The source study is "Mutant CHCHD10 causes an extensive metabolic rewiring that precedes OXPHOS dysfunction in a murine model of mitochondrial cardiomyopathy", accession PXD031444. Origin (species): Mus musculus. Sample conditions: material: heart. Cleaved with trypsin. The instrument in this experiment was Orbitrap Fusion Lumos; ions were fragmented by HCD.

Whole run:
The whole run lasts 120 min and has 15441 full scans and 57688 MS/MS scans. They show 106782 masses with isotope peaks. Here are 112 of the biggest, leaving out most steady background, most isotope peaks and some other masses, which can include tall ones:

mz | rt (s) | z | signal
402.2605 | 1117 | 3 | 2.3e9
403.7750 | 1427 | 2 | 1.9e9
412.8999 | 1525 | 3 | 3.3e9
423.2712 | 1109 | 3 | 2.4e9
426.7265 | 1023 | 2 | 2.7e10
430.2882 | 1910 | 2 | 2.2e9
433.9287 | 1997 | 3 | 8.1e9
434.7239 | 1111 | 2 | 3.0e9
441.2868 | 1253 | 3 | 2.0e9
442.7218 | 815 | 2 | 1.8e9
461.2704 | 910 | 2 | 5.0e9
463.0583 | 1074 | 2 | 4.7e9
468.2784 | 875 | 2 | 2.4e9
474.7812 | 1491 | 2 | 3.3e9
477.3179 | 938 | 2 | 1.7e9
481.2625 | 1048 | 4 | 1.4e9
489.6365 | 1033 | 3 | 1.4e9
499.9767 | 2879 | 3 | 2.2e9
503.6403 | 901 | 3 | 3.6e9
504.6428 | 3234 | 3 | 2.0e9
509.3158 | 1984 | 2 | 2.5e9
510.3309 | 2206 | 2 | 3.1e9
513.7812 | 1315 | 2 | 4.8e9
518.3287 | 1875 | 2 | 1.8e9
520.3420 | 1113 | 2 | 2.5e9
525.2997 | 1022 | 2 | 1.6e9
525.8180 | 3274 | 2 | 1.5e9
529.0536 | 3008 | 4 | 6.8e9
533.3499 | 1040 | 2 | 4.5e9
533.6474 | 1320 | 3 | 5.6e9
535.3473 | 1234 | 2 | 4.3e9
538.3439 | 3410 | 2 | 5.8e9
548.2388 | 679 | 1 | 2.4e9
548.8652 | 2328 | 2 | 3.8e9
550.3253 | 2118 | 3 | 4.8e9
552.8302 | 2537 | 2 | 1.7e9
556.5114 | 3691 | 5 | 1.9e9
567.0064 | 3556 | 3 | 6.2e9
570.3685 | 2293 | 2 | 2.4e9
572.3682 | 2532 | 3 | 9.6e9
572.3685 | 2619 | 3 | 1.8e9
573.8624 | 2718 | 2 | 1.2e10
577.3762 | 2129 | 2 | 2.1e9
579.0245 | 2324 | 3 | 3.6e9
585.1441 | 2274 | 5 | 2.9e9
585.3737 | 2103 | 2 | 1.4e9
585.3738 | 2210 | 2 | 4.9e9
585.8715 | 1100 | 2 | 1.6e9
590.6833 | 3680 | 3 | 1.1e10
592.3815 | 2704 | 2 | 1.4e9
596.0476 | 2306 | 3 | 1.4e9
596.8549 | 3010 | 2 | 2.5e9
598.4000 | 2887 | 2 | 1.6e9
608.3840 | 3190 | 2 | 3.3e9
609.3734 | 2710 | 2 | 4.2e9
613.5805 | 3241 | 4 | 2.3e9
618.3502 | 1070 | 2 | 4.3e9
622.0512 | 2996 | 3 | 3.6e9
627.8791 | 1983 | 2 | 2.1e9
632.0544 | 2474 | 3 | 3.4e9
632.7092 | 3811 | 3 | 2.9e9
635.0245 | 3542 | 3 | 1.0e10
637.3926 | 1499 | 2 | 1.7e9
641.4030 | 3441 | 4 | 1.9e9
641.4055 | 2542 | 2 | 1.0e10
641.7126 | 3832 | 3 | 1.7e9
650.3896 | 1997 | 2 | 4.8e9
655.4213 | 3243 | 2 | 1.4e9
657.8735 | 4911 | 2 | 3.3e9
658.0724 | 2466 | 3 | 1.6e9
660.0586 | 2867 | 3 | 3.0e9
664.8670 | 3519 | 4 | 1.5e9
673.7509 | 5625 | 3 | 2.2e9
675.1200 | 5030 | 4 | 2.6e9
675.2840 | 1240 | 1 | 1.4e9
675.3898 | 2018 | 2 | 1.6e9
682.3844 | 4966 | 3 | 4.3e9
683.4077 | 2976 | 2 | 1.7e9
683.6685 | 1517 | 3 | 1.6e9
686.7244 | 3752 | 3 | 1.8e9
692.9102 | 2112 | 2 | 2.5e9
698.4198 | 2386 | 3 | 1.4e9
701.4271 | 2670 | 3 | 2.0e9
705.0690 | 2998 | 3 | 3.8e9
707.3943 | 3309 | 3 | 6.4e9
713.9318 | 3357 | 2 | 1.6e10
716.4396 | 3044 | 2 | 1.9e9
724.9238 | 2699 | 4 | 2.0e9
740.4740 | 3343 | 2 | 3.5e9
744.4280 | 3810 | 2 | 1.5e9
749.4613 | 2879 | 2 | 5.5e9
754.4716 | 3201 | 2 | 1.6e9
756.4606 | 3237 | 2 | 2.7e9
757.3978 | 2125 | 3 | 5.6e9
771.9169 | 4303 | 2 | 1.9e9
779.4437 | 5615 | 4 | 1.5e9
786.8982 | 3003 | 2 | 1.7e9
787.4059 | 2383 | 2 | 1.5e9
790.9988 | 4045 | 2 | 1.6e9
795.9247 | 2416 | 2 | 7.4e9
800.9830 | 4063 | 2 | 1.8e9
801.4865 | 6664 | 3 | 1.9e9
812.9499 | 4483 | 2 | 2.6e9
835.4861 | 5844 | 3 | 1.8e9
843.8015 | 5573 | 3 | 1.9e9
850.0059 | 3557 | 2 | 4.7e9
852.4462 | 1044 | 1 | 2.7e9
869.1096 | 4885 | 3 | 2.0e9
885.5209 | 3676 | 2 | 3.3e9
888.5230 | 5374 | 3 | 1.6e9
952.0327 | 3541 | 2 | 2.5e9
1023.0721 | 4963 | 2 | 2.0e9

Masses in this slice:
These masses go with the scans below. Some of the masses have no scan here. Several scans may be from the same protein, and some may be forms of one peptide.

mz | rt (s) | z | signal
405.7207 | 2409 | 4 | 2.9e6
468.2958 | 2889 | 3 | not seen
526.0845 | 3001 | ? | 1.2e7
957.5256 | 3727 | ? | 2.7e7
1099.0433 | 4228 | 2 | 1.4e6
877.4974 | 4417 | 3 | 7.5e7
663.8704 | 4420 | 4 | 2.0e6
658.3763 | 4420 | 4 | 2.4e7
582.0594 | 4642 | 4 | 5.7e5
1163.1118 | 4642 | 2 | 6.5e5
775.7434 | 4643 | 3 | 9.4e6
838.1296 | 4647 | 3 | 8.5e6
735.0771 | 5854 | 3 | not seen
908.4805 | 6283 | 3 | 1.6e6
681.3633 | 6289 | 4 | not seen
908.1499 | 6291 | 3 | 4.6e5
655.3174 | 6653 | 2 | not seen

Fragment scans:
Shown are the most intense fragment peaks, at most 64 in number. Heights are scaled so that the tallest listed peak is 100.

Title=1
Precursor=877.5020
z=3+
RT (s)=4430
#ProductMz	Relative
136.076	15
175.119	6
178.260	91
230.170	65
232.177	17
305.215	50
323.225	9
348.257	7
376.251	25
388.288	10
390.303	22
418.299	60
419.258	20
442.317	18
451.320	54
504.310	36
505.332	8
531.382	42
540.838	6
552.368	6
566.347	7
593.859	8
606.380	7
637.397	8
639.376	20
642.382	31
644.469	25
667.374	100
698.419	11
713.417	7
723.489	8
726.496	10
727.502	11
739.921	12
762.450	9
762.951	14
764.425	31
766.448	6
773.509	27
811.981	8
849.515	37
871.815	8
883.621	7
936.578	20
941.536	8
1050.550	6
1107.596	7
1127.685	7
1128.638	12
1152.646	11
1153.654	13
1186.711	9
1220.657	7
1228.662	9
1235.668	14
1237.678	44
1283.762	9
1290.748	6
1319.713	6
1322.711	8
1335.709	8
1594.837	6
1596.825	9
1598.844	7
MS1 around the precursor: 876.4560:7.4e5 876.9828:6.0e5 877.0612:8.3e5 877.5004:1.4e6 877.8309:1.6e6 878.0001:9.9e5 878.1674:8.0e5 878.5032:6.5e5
Candidate: [TMTpro]-LLLEYTDTSYEDK[TMTpro]K[TMTpro]
Probability correct: 0.99
From: Glutathione S-transferase Mu 2 (Gstm2, P15626)
Ions assigned: 136.076 (imm(Y)) | 305.215 (cleaved tag) | 390.303 (a1) | 418.299 (b1) | 442.317 (y2^2) | 451.320 (y1) | 531.382 (b2) | 644.469 (b3) | 739.921 (y7^2) | 773.509 (b4) | 871.815 (precursor-NH3^3) | 883.621 (y2) | 936.578 (b5) | 1050.550 (y12^2) | 1127.685 (y4) | 1152.646 (b7) | 1153.654 (b7 13C) | 1290.748 (y5) | 1322.711 (b9-H2O)

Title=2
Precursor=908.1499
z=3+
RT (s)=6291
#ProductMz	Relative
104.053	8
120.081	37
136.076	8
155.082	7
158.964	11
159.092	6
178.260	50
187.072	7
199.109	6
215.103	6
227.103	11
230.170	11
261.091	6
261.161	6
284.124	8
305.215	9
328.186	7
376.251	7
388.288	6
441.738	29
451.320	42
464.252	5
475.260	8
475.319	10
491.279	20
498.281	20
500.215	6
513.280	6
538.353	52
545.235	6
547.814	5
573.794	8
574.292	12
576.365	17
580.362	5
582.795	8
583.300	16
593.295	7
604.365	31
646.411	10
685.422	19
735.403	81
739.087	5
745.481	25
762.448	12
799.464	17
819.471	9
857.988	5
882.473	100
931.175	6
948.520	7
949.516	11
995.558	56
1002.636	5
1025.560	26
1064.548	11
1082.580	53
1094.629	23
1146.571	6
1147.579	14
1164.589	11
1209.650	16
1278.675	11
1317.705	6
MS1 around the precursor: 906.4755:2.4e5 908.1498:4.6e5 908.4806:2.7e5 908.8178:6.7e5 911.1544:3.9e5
Candidate: [TMTpro]-ADIMFLVDSSGSIGPENFSK[TMTpro]
Probability correct: 0.99
From: Collagen alpha-6(VI) chain (Col6a6, Q8C6K9)
Ions assigned: 104.053 (imm(M)) | 120.081 (imm(F)) | 155.082 (GP internal) | 199.109 (PE-CO internal) | 215.103 (VD internal) | 227.103 (PE internal) | 261.161 (FL internal) | 284.124 (GPE internal) | 305.215 (cleaved tag) | 328.186 (LVD internal) | 376.251 (b1) | 451.320 (y1) | 491.279 (b2) | 513.280 (y6^2) | 538.353 (y2) | 576.365 (a3) | 604.365 (b3) | 685.422 (y3) | 735.403 (b4) | 799.464 (y4) | 882.473 (b5) | 995.558 (b6) | 1025.560 (y6) | 1082.580 (y7) | 1094.629 (b7) | 1209.650 (b8) | 1278.675 (b9-H2O)

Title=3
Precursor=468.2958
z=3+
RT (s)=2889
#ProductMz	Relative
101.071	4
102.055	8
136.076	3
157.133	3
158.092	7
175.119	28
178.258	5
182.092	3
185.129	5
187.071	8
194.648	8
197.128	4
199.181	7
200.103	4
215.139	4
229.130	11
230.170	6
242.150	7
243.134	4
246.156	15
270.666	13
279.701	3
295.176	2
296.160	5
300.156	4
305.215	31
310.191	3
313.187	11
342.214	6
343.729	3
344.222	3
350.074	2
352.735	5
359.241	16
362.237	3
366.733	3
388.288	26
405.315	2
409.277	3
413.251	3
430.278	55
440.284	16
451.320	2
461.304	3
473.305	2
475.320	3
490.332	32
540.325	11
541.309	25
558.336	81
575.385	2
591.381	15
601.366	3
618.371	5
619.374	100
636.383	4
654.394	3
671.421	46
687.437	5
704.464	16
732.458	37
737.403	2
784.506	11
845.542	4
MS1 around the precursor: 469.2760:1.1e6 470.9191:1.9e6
Candidate: K[TMTpro]GELLQALAR
Probability correct: 0.85
Other possibilities: [TMTpro]-KGELLQALAR, probability 0.15
From: Tripartite motif-containing protein 54 (Trim54, Q9ERP3)
Ions assigned for the first candidate: 101.071 (imm(Q)) | 102.055 (imm(E)) | 157.133 (AL-CO internal) | 158.092 (y1-NH3) | 175.119 (y1) | 185.129 (AL internal) | 187.071 (GE internal) | 200.103 (QA internal) | 215.139 (EL-CO internal) | 229.130 (y2-NH3) | 242.150 (LQ internal) | 243.134 (EL internal) | 246.156 (y2) | 300.156 (GEL internal) | 305.215 (cleaved tag) | 310.191 (b3^2) | 313.187 (LQA internal) | 342.214 (y3-NH3) | 359.241 (y3) | 366.733 (b4^2) | 405.315 (a1) | 413.251 (y4-NH3) | 430.278 (y4) | 473.305 (b2-NH3) | 490.332 (b2) | 541.309 (y5-NH3) | 558.336 (y5) | 591.381 (a3) | 601.366 (b3-H2O) | 619.374 (b3) | 654.394 (y6-NH3) | 671.421 (y6) | 704.464 (a4) | 732.458 (b4) | 784.506 (y7) | 845.542 (b5)

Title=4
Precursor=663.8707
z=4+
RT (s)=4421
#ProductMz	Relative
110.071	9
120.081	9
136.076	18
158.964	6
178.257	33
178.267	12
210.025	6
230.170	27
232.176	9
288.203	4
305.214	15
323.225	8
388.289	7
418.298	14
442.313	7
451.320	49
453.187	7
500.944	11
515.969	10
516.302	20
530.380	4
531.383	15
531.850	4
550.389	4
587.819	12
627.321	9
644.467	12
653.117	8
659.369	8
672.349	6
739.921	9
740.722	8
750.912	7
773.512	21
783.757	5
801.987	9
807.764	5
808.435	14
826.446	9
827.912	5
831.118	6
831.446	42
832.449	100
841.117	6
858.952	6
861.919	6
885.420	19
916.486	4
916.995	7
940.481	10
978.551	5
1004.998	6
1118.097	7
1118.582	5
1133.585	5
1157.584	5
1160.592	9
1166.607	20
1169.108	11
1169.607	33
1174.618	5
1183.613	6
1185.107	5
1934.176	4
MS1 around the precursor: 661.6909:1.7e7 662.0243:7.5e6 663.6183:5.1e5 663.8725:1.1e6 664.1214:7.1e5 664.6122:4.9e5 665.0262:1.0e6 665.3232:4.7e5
Relative to scan 1, this peptide measures about 21.97 Da heavier. Recurring here: scan 1's b1, b2, b3, b4, y1, y2^2 and y7^2. Shifted by that mass: scan 1's b7 to 1174.618.
Candidate: [TMTpro]-LLLEYTDTSYEDK[TMTpro]K[TMTpro] + a sodium ion in place of a proton (+21.982 Da) (site open)
Probability correct: 0.90
From: Glutathione S-transferase Mu 2 (Gstm2, P15626)
Ions assigned: 136.076 (imm(Y)) | 305.214 (cleaved tag) | 418.298 (b1) | 442.313 (y2^2) | 451.320 (y1) | 531.383 (b2) | 627.321 (y10^3) | 644.467 (b3) | 659.369 (precursor-H2O^4) | 739.921 (y7^2) | 773.512 (b4) | 808.435 (y8^2) | 858.952 (y9^2) | 940.481 (y10^2) | 1004.998 (y11^2) | 1118.097 (y13^2) | 1174.618 (b7)

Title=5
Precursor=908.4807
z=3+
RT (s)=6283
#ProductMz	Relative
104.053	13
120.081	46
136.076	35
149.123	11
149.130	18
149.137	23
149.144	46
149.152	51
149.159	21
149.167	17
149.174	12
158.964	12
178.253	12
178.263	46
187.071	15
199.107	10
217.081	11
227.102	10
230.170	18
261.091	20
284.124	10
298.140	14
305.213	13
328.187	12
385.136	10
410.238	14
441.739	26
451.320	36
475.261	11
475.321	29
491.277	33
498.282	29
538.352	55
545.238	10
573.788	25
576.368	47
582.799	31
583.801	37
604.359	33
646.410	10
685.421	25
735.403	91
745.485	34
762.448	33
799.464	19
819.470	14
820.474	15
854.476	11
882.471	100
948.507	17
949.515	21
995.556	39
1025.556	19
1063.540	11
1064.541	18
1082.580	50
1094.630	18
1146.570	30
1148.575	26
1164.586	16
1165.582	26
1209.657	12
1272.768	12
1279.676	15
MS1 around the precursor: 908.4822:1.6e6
Candidate: [TMTpro]-ADIMFLVDSSGSIGPENFSK[TMTpro] via the M+1 peak
Probability correct: 0.99
From: Collagen alpha-6(VI) chain (Col6a6, Q8C6K9)
Ions assigned: 104.053 (imm(M)) | 120.081 (imm(F)) | 199.107 (PE-CO internal) | 227.102 (PE internal) | 284.124 (GPE internal) | 305.213 (cleaved tag) | 328.187 (LVD internal) | 451.320 (y1) | 491.277 (b2) | 538.352 (y2) | 576.368 (a3) | 604.359 (b3) | 685.421 (y3) | 735.403 (b4) | 799.464 (y4) | 854.476 (a5) | 882.471 (b5) | 995.556 (b6) | 1025.556 (y6) | 1082.580 (y7) | 1094.630 (b7) | 1165.582 (y19-NH3^2) | 1209.657 (b8)

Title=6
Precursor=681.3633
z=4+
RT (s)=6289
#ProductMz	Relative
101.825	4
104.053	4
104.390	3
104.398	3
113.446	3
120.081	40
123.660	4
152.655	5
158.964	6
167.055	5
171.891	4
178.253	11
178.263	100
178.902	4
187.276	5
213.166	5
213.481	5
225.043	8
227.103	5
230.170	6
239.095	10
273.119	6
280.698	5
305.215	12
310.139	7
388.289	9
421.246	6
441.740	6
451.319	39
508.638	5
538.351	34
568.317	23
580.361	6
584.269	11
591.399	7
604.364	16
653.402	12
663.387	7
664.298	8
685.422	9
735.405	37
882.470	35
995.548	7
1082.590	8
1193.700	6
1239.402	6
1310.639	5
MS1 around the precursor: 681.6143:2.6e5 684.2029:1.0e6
The same neutral mass as scan 2, at another charge and at about the same time. Recurring here: scan 2's b3, b4, b5, b6, y1, y2, y3 and y7.
Candidate: [TMTpro]-ADIMFLVDSSGSIGPENFSK[TMTpro]
Probability correct: 0.90
From: Collagen alpha-6(VI) chain (Col6a6, Q8C6K9)
Ions assigned: 104.053 (imm(M)) | 120.081 (imm(F)) | 305.215 (cleaved tag) | 451.319 (y1) | 538.351 (y2) | 604.364 (b3) | 685.422 (y3) | 735.405 (b4) | 882.470 (b5) | 995.548 (b6) | 1082.590 (y7)

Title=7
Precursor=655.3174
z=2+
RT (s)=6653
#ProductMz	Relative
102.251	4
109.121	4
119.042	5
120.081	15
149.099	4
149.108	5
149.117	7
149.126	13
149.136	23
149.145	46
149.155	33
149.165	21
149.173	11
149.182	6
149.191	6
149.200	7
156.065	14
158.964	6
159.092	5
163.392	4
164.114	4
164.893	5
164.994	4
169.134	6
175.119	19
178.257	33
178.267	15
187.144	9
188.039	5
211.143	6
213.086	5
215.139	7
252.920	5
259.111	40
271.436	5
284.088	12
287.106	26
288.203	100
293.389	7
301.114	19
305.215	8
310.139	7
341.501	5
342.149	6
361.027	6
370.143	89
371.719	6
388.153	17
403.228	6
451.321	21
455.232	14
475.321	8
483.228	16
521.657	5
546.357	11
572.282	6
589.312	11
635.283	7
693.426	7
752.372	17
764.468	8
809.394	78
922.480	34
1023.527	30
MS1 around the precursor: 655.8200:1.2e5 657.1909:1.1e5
Candidate: [Acetyl]-PM[Oxidation]TLGYWDIR
Probability correct: 0.99
From: Glutathione S-transferase Mu 2 (Gstm2, P15626) (or a close relative)
Ions assigned: 159.092 (imm(W)) | 175.119 (y1) | 187.144 (TL-CO internal) | 215.139 (TL internal) | 259.111 (a2) | 287.106 (b2) | 288.203 (y2) | 370.143 (b3-H2O) | 388.153 (b3) | 403.228 (y3) | 483.228 (b4-H2O) | 572.282 (y4-NH3) | 589.312 (y4) | 752.372 (y5) | 809.394 (y6) | 922.480 (y7) | 1023.527 (y8)

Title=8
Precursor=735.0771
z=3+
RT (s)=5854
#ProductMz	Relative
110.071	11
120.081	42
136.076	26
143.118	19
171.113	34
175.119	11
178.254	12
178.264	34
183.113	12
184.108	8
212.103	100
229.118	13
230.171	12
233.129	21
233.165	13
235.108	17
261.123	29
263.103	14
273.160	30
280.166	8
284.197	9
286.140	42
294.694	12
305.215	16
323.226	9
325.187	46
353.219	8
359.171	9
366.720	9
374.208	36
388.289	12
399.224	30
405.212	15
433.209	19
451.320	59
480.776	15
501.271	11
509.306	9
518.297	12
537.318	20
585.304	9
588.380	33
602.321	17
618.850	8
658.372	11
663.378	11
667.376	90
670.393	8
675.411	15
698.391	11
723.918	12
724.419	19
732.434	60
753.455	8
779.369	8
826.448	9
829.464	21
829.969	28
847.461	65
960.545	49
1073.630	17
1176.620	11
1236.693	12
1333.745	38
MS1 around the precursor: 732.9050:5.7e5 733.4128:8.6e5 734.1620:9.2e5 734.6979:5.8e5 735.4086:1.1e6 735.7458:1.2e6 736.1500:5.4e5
Candidate: LGLDFPNLPYLIDGSHK[TMTpro]
Probability correct: 0.99
From: Glutathione S-transferase Mu 2 (Gstm2, P15626) (or a close relative)
Ions assigned: 110.071 (imm(H)) | 120.081 (imm(F)) | 136.076 (imm(Y)) | 143.118 (a2) | 171.113 (b2) | 184.108 (PN-CO internal) | 212.103 (PN internal) | 229.118 (LD internal) | 233.129 (PY-CO internal) | 235.108 (DF-CO internal) | 261.123 (PY internal) | 263.103 (DF internal) | 284.197 (b3) | 286.140 (GLD internal) | 294.694 (y2^2) | 305.215 (cleaved tag) | 325.187 (PNL internal) | 359.171 (FPN internal) | 366.720 (y4^2) | 374.208 (LPY internal) | 399.224 (b4) | 433.209 (GLDF internal) | 451.320 (y1) | 480.776 (y6^2) | 537.318 (y7^2) | 585.304 (PNLPY internal) | 588.380 (y2) | 602.321 (PYLID internal) | 618.850 (y8^2) | 667.376 (y9^2) | 675.411 (y3) | 698.391 (PNLPYL internal) | 723.918 (y10^2) | 724.419 (y10^2 13C) | 732.434 (y4) | 829.464 (y12^2) | 829.969 (y12^2 13C) | 847.461 (y5) | 960.545 (y6) | 1073.630 (y7) | 1236.693 (y8) | 1333.745 (y9)

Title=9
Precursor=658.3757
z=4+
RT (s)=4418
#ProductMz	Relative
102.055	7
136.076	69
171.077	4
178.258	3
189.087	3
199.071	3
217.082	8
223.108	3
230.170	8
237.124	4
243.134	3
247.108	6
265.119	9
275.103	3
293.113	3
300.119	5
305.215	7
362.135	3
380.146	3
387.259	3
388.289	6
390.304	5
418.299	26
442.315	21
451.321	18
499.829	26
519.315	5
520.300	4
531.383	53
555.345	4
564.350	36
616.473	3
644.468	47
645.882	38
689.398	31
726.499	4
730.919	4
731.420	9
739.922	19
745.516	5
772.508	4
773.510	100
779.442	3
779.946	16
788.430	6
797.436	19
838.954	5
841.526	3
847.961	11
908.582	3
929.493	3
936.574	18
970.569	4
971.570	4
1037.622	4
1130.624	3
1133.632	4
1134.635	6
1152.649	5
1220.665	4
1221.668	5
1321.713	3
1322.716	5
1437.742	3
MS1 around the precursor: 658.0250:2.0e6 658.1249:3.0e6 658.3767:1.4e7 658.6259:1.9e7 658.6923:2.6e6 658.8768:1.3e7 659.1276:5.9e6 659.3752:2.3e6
The same neutral mass as scan 1, in a different charge state and at about the same time. Shared peaks include scan 1's b2, b3, b4, b5, b7, y1, y2^2 and y7^2.
Candidate: [TMTpro]-LLLEYTDTSYEDK[TMTpro]K[TMTpro]
Probability correct: 0.99
From: Glutathione S-transferase Mu 2 (Gstm2, P15626)
Ions assigned: 102.055 (imm(E)) | 136.076 (imm(Y)) | 171.077 (TS-H2O internal) | 189.087 (TS internal) | 199.071 (TD-H2O internal) | 217.082 (TD internal) | 237.124 (YT-CO internal) | 243.134 (LE internal) | 247.108 (YT-H2O internal) | 265.119 (YT internal) | 275.103 (EY-H2O internal) | 293.113 (EY internal) | 305.215 (cleaved tag) | 362.135 (YTD-H2O internal) | 380.146 (YTD internal) | 390.304 (a1) | 418.299 (b1) | 442.315 (y2^2) | 451.321 (y1) | 499.829 (y3^2) | 531.383 (b2) | 555.345 (y4-H2O^2) | 564.350 (y4^2) | 616.473 (a3) | 644.468 (b3) | 645.882 (y5^2) | 689.398 (y6^2) | 730.919 (y7-H2O^2) | 739.922 (y7^2) | 745.516 (a4) | 773.510 (b4) | 788.430 (y8-H2O^2) | 797.436 (y8^2) | 838.954 (y9-H2O^2) | 847.961 (y9^2) | 908.582 (a5) | 929.493 (y10^2) | 936.574 (b5) | 1037.622 (b6) | 1134.635 (b7-H2O) | 1152.649 (b7) | 1322.716 (b9-H2O)

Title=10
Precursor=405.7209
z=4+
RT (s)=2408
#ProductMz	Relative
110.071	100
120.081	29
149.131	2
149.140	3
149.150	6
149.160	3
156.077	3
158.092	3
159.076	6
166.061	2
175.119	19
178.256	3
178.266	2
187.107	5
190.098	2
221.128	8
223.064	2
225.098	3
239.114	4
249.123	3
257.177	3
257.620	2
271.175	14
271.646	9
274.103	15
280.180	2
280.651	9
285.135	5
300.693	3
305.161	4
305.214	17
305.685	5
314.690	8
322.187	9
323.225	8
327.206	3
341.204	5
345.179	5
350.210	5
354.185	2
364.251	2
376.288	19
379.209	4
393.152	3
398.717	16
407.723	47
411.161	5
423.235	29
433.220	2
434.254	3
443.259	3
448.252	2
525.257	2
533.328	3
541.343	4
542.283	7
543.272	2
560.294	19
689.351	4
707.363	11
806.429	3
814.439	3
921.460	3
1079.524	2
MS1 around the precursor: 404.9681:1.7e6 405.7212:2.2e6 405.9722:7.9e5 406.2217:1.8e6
Candidate: [TMTpro]-VHSADVFHTFR
Probability correct: 0.99
From: Prostacyclin synthase (Ptgis, O35074)
Ions assigned: 110.071 (imm(H)) | 120.081 (imm(F)) | 158.092 (y1-NH3) | 159.076 (SA internal) | 175.119 (y1) | 221.128 (TF-CO internal) | 225.098 (HS internal) | 239.114 (HT internal) | 249.123 (TF internal) | 271.175 (b2^2) | 271.646 (y4-H2O^2) | 274.103 (SAD internal) | 280.651 (y4^2) | 285.135 (FH internal) | 305.161 (y2-NH3) | 305.214 (cleaved tag) | 305.685 (b3-H2O^2) | 314.690 (b3^2) | 322.187 (y2) | 341.204 (b4-H2O^2) | 345.179 (y5-H2O^2) | 350.210 (b4^2) | 354.185 (y5^2) | 376.288 (a1) | 398.717 (b5-H2O^2) | 407.723 (b5^2) | 411.161 (HSAD internal) | 423.235 (y3) | 448.252 (b6-H2O^2) | 541.343 (b2) | 542.283 (y4-H2O) | 543.272 (y4-NH3) | 560.294 (y4) | 689.351 (y5-H2O) | 707.363 (y5) | 806.429 (y6) | 814.439 (b5) | 921.460 (y7) | 1079.524 (y9)

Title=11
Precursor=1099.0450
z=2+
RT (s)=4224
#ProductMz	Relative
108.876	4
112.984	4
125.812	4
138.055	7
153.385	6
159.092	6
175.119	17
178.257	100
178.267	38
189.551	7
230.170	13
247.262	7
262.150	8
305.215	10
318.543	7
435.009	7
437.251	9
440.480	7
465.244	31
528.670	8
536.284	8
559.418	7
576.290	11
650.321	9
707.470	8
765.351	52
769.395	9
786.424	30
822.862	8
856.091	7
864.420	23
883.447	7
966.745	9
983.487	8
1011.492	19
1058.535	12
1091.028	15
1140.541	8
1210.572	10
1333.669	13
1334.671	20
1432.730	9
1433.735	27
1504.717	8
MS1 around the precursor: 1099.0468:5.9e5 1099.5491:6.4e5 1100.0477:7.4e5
Candidate: [TMTpro]-C[Carbamidomethyl]ANDVFQASNPLWQSR
Probability correct: 0.99
From: Tripartite motif-containing protein 54 (Trim54, Q9ERP3)
Ions assigned: 159.092 (imm(W)) | 175.119 (y1) | 262.150 (y2) | 305.215 (cleaved tag) | 437.251 (a1) | 465.244 (b1) | 536.284 (b2) | 576.290 (y4) | 650.321 (b3) | 765.351 (b4) | 769.395 (y6-NH3) | 786.424 (y6) | 864.420 (b5) | 883.447 (y7-NH3) | 983.487 (a6) | 1011.492 (b6) | 1058.535 (y9) | 1210.572 (b8) | 1333.669 (y11) | 1334.671 (y11 13C) | 1432.730 (y12)

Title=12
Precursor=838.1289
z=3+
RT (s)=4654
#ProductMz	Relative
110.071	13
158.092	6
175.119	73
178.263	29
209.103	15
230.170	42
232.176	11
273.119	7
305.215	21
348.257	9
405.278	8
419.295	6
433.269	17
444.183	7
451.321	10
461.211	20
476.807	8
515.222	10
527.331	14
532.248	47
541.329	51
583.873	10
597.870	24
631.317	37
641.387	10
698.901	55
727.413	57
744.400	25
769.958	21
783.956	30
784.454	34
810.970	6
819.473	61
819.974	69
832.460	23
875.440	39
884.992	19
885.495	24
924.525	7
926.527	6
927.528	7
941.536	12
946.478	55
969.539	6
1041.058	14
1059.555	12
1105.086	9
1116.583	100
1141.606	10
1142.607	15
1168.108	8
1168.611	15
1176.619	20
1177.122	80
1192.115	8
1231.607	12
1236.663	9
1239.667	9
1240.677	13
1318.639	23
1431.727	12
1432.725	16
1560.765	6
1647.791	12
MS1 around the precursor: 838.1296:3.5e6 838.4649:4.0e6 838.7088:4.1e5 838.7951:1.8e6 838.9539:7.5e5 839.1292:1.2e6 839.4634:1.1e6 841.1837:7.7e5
Candidate: [TMTpro]-QK[TMTpro]SELSDGIAMLVAGNDR
Probability correct: 0.99
From: Tripartite motif-containing protein 54 (Trim54, Q9ERP3)
Ions assigned: 158.092 (y1-NH3) | 175.119 (y1) | 273.119 (y2-NH3) | 305.215 (cleaved tag) | 405.278 (a1) | 433.269 (b1) | 444.183 (y4-NH3) | 461.211 (y4) | 476.807 (b3^2) | 515.222 (y5-NH3) | 532.248 (y5) | 541.329 (b4^2) | 597.870 (b5^2) | 631.317 (y6) | 641.387 (b6^2) | 698.901 (b7^2) | 727.413 (b8^2) | 744.400 (y7) | 783.956 (b9^2) | 784.454 (b9^2 13C) | 819.473 (b10^2) | 819.974 (b10^2 13C) | 832.460 (precursor-NH3^3) | 875.440 (y8) | 884.992 (b11^2) | 885.495 (b11^2 13C) | 941.536 (b12^2) | 946.478 (y9) | 1059.555 (y10) | 1116.583 (y11) | 1231.607 (y12) | 1318.639 (y13) | 1431.727 (y14) | 1432.725 (y14 13C) | 1560.765 (y15) | 1647.791 (y16)

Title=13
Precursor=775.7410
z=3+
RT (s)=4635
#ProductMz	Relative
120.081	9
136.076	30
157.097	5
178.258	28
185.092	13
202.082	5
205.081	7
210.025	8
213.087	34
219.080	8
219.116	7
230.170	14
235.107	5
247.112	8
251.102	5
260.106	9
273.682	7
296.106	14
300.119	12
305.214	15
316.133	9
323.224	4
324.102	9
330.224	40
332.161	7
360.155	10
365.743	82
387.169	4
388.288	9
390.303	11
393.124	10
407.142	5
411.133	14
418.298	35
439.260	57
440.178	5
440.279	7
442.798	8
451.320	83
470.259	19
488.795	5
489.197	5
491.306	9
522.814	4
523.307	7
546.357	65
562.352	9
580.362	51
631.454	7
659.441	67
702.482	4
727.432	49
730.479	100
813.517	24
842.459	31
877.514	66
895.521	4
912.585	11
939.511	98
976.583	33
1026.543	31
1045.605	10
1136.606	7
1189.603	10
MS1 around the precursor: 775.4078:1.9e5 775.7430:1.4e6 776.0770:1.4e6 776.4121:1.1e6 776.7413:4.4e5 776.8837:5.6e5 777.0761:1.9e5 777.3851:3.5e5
Candidate: [TMTpro]-IQLAM[Oxidation]VC[Carbamidomethyl]YSPDFEK[TMTpro]
Probability correct: 0.99
From: Glutathione S-transferase Mu 2 (Gstm2, P15626)
Ions assigned: 120.081 (imm(F)) | 136.076 (imm(Y)) | 157.097 (SP-CO internal) | 185.092 (SP internal) | 213.087 (PD internal) | 219.080 (AM[Oxidation] internal) | 219.116 (M[Oxidation]V-CO internal) | 247.112 (M[Oxidation]V internal) | 251.102 (YS internal) | 260.106 (VC[Carbamidomethyl] internal) | 296.106 (C[Carbamidomethyl]Y-CO internal) | 300.119 (SPD internal) | 305.214 (cleaved tag) | 324.102 (C[Carbamidomethyl]Y internal) | 332.161 (LAM[Oxidation] internal) | 360.155 (PDF internal) | 390.303 (a1) | 393.124 (C[Carbamidomethyl]YS-H2O internal) | 407.142 (M[Oxidation]VC[Carbamidomethyl] internal) | 411.133 (C[Carbamidomethyl]YS internal) | 418.298 (b1) | 451.320 (y1) | 470.259 (y5^2) | 489.197 (PDFE internal) | 546.357 (b2) | 562.352 (y2-H2O) | 580.362 (y2) | 659.441 (b3) | 702.482 (a4) | 727.432 (y3) | 730.479 (b4) | 813.517 (b5-CH4SO) | 842.459 (y4) | 877.514 (b5) | 912.585 (b6-CH4SO) | 939.511 (y5) | 976.583 (b6) | 1026.543 (y6) | 1136.606 (b7) | 1189.603 (y7)

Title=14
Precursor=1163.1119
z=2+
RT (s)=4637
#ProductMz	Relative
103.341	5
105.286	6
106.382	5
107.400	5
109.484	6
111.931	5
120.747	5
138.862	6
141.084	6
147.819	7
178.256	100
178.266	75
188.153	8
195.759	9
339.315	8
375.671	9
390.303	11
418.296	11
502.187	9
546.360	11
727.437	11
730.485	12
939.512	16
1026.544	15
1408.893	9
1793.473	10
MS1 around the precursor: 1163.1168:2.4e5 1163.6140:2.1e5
The same neutral mass as scan 13, at another charge and at about the same time. Shared peaks include scan 13's b1, b2, b4, y3, y5 and y6.
Candidate: [TMTpro]-IQLAM[Oxidation]VC[Carbamidomethyl]YSPDFEK[TMTpro]
Probability correct: 0.90
From: Glutathione S-transferase Mu 2 (Gstm2, P15626)
Ions assigned: 390.303 (a1) | 418.296 (b1) | 546.360 (b2) | 727.437 (y3) | 730.485 (b4) | 939.512 (y5) | 1026.544 (y6)

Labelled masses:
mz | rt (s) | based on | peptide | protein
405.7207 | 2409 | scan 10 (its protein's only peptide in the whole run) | [TMTpro]-VHSADVFHTFR | Ptgis (rests on one peptide)
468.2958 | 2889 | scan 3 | K[TMTpro]GELLQALAR (site uncertain) | Trim54
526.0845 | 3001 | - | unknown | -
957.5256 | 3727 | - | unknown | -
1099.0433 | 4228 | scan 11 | [TMTpro]-C[Carbamidomethyl]ANDVFQASNPLWQSR | Trim54
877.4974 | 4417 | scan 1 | [TMTpro]-LLLEYTDTSYEDK[TMTpro]K[TMTpro] | Gstm2
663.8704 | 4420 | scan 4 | [TMTpro]-LLLEYTDTSYEDK[TMTpro]K[TMTpro] with a sodium ion in place of a proton (+21.982 Da); the site is not settled | Gstm2
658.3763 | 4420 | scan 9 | [TMTpro]-LLLEYTDTSYEDK[TMTpro]K[TMTpro] | Gstm2
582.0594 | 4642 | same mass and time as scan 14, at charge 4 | [TMTpro]-IQLAM[Oxidation]VC[Carbamidomethyl]YSPDFEK[TMTpro] | Gstm2
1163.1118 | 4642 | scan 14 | [TMTpro]-IQLAM[Oxidation]VC[Carbamidomethyl]YSPDFEK[TMTpro] | Gstm2
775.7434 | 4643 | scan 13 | [TMTpro]-IQLAM[Oxidation]VC[Carbamidomethyl]YSPDFEK[TMTpro] | Gstm2
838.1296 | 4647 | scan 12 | [TMTpro]-QK[TMTpro]SELSDGIAMLVAGNDR | Trim54
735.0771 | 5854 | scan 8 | LGLDFPNLPYLIDGSHK[TMTpro] | Gstm2 (or a close relative)
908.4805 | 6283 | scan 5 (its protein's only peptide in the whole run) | [TMTpro]-ADIMFLVDSSGSIGPENFSK[TMTpro] via the M+1 peak | Col6a6 (rests on one peptide)
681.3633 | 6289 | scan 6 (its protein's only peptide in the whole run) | [TMTpro]-ADIMFLVDSSGSIGPENFSK[TMTpro] | Col6a6 (rests on one peptide)
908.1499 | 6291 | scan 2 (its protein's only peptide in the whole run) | [TMTpro]-ADIMFLVDSSGSIGPENFSK[TMTpro] | Col6a6 (rests on one peptide)
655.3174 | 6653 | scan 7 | [Acetyl]-PM[Oxidation]TLGYWDIR | Gstm2 (or a close relative)

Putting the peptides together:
- Scans 1, 4, 7, 8, 9, 13 and 14: 4 peptides of Glutathione S-transferase Mu 2 (Gstm2, P15626). These scans cover residues 2-11, 19-32, 53-69 and 109-122 of its 218 residues. 2 of the peptides could also come from a close relative.
- Scans 3, 11 and 12: 3 peptides of Tripartite motif-containing protein 54 (Trim54, Q9ERP3). These scans cover residues 50-65, 170-187 and 228-237 of its 366 residues.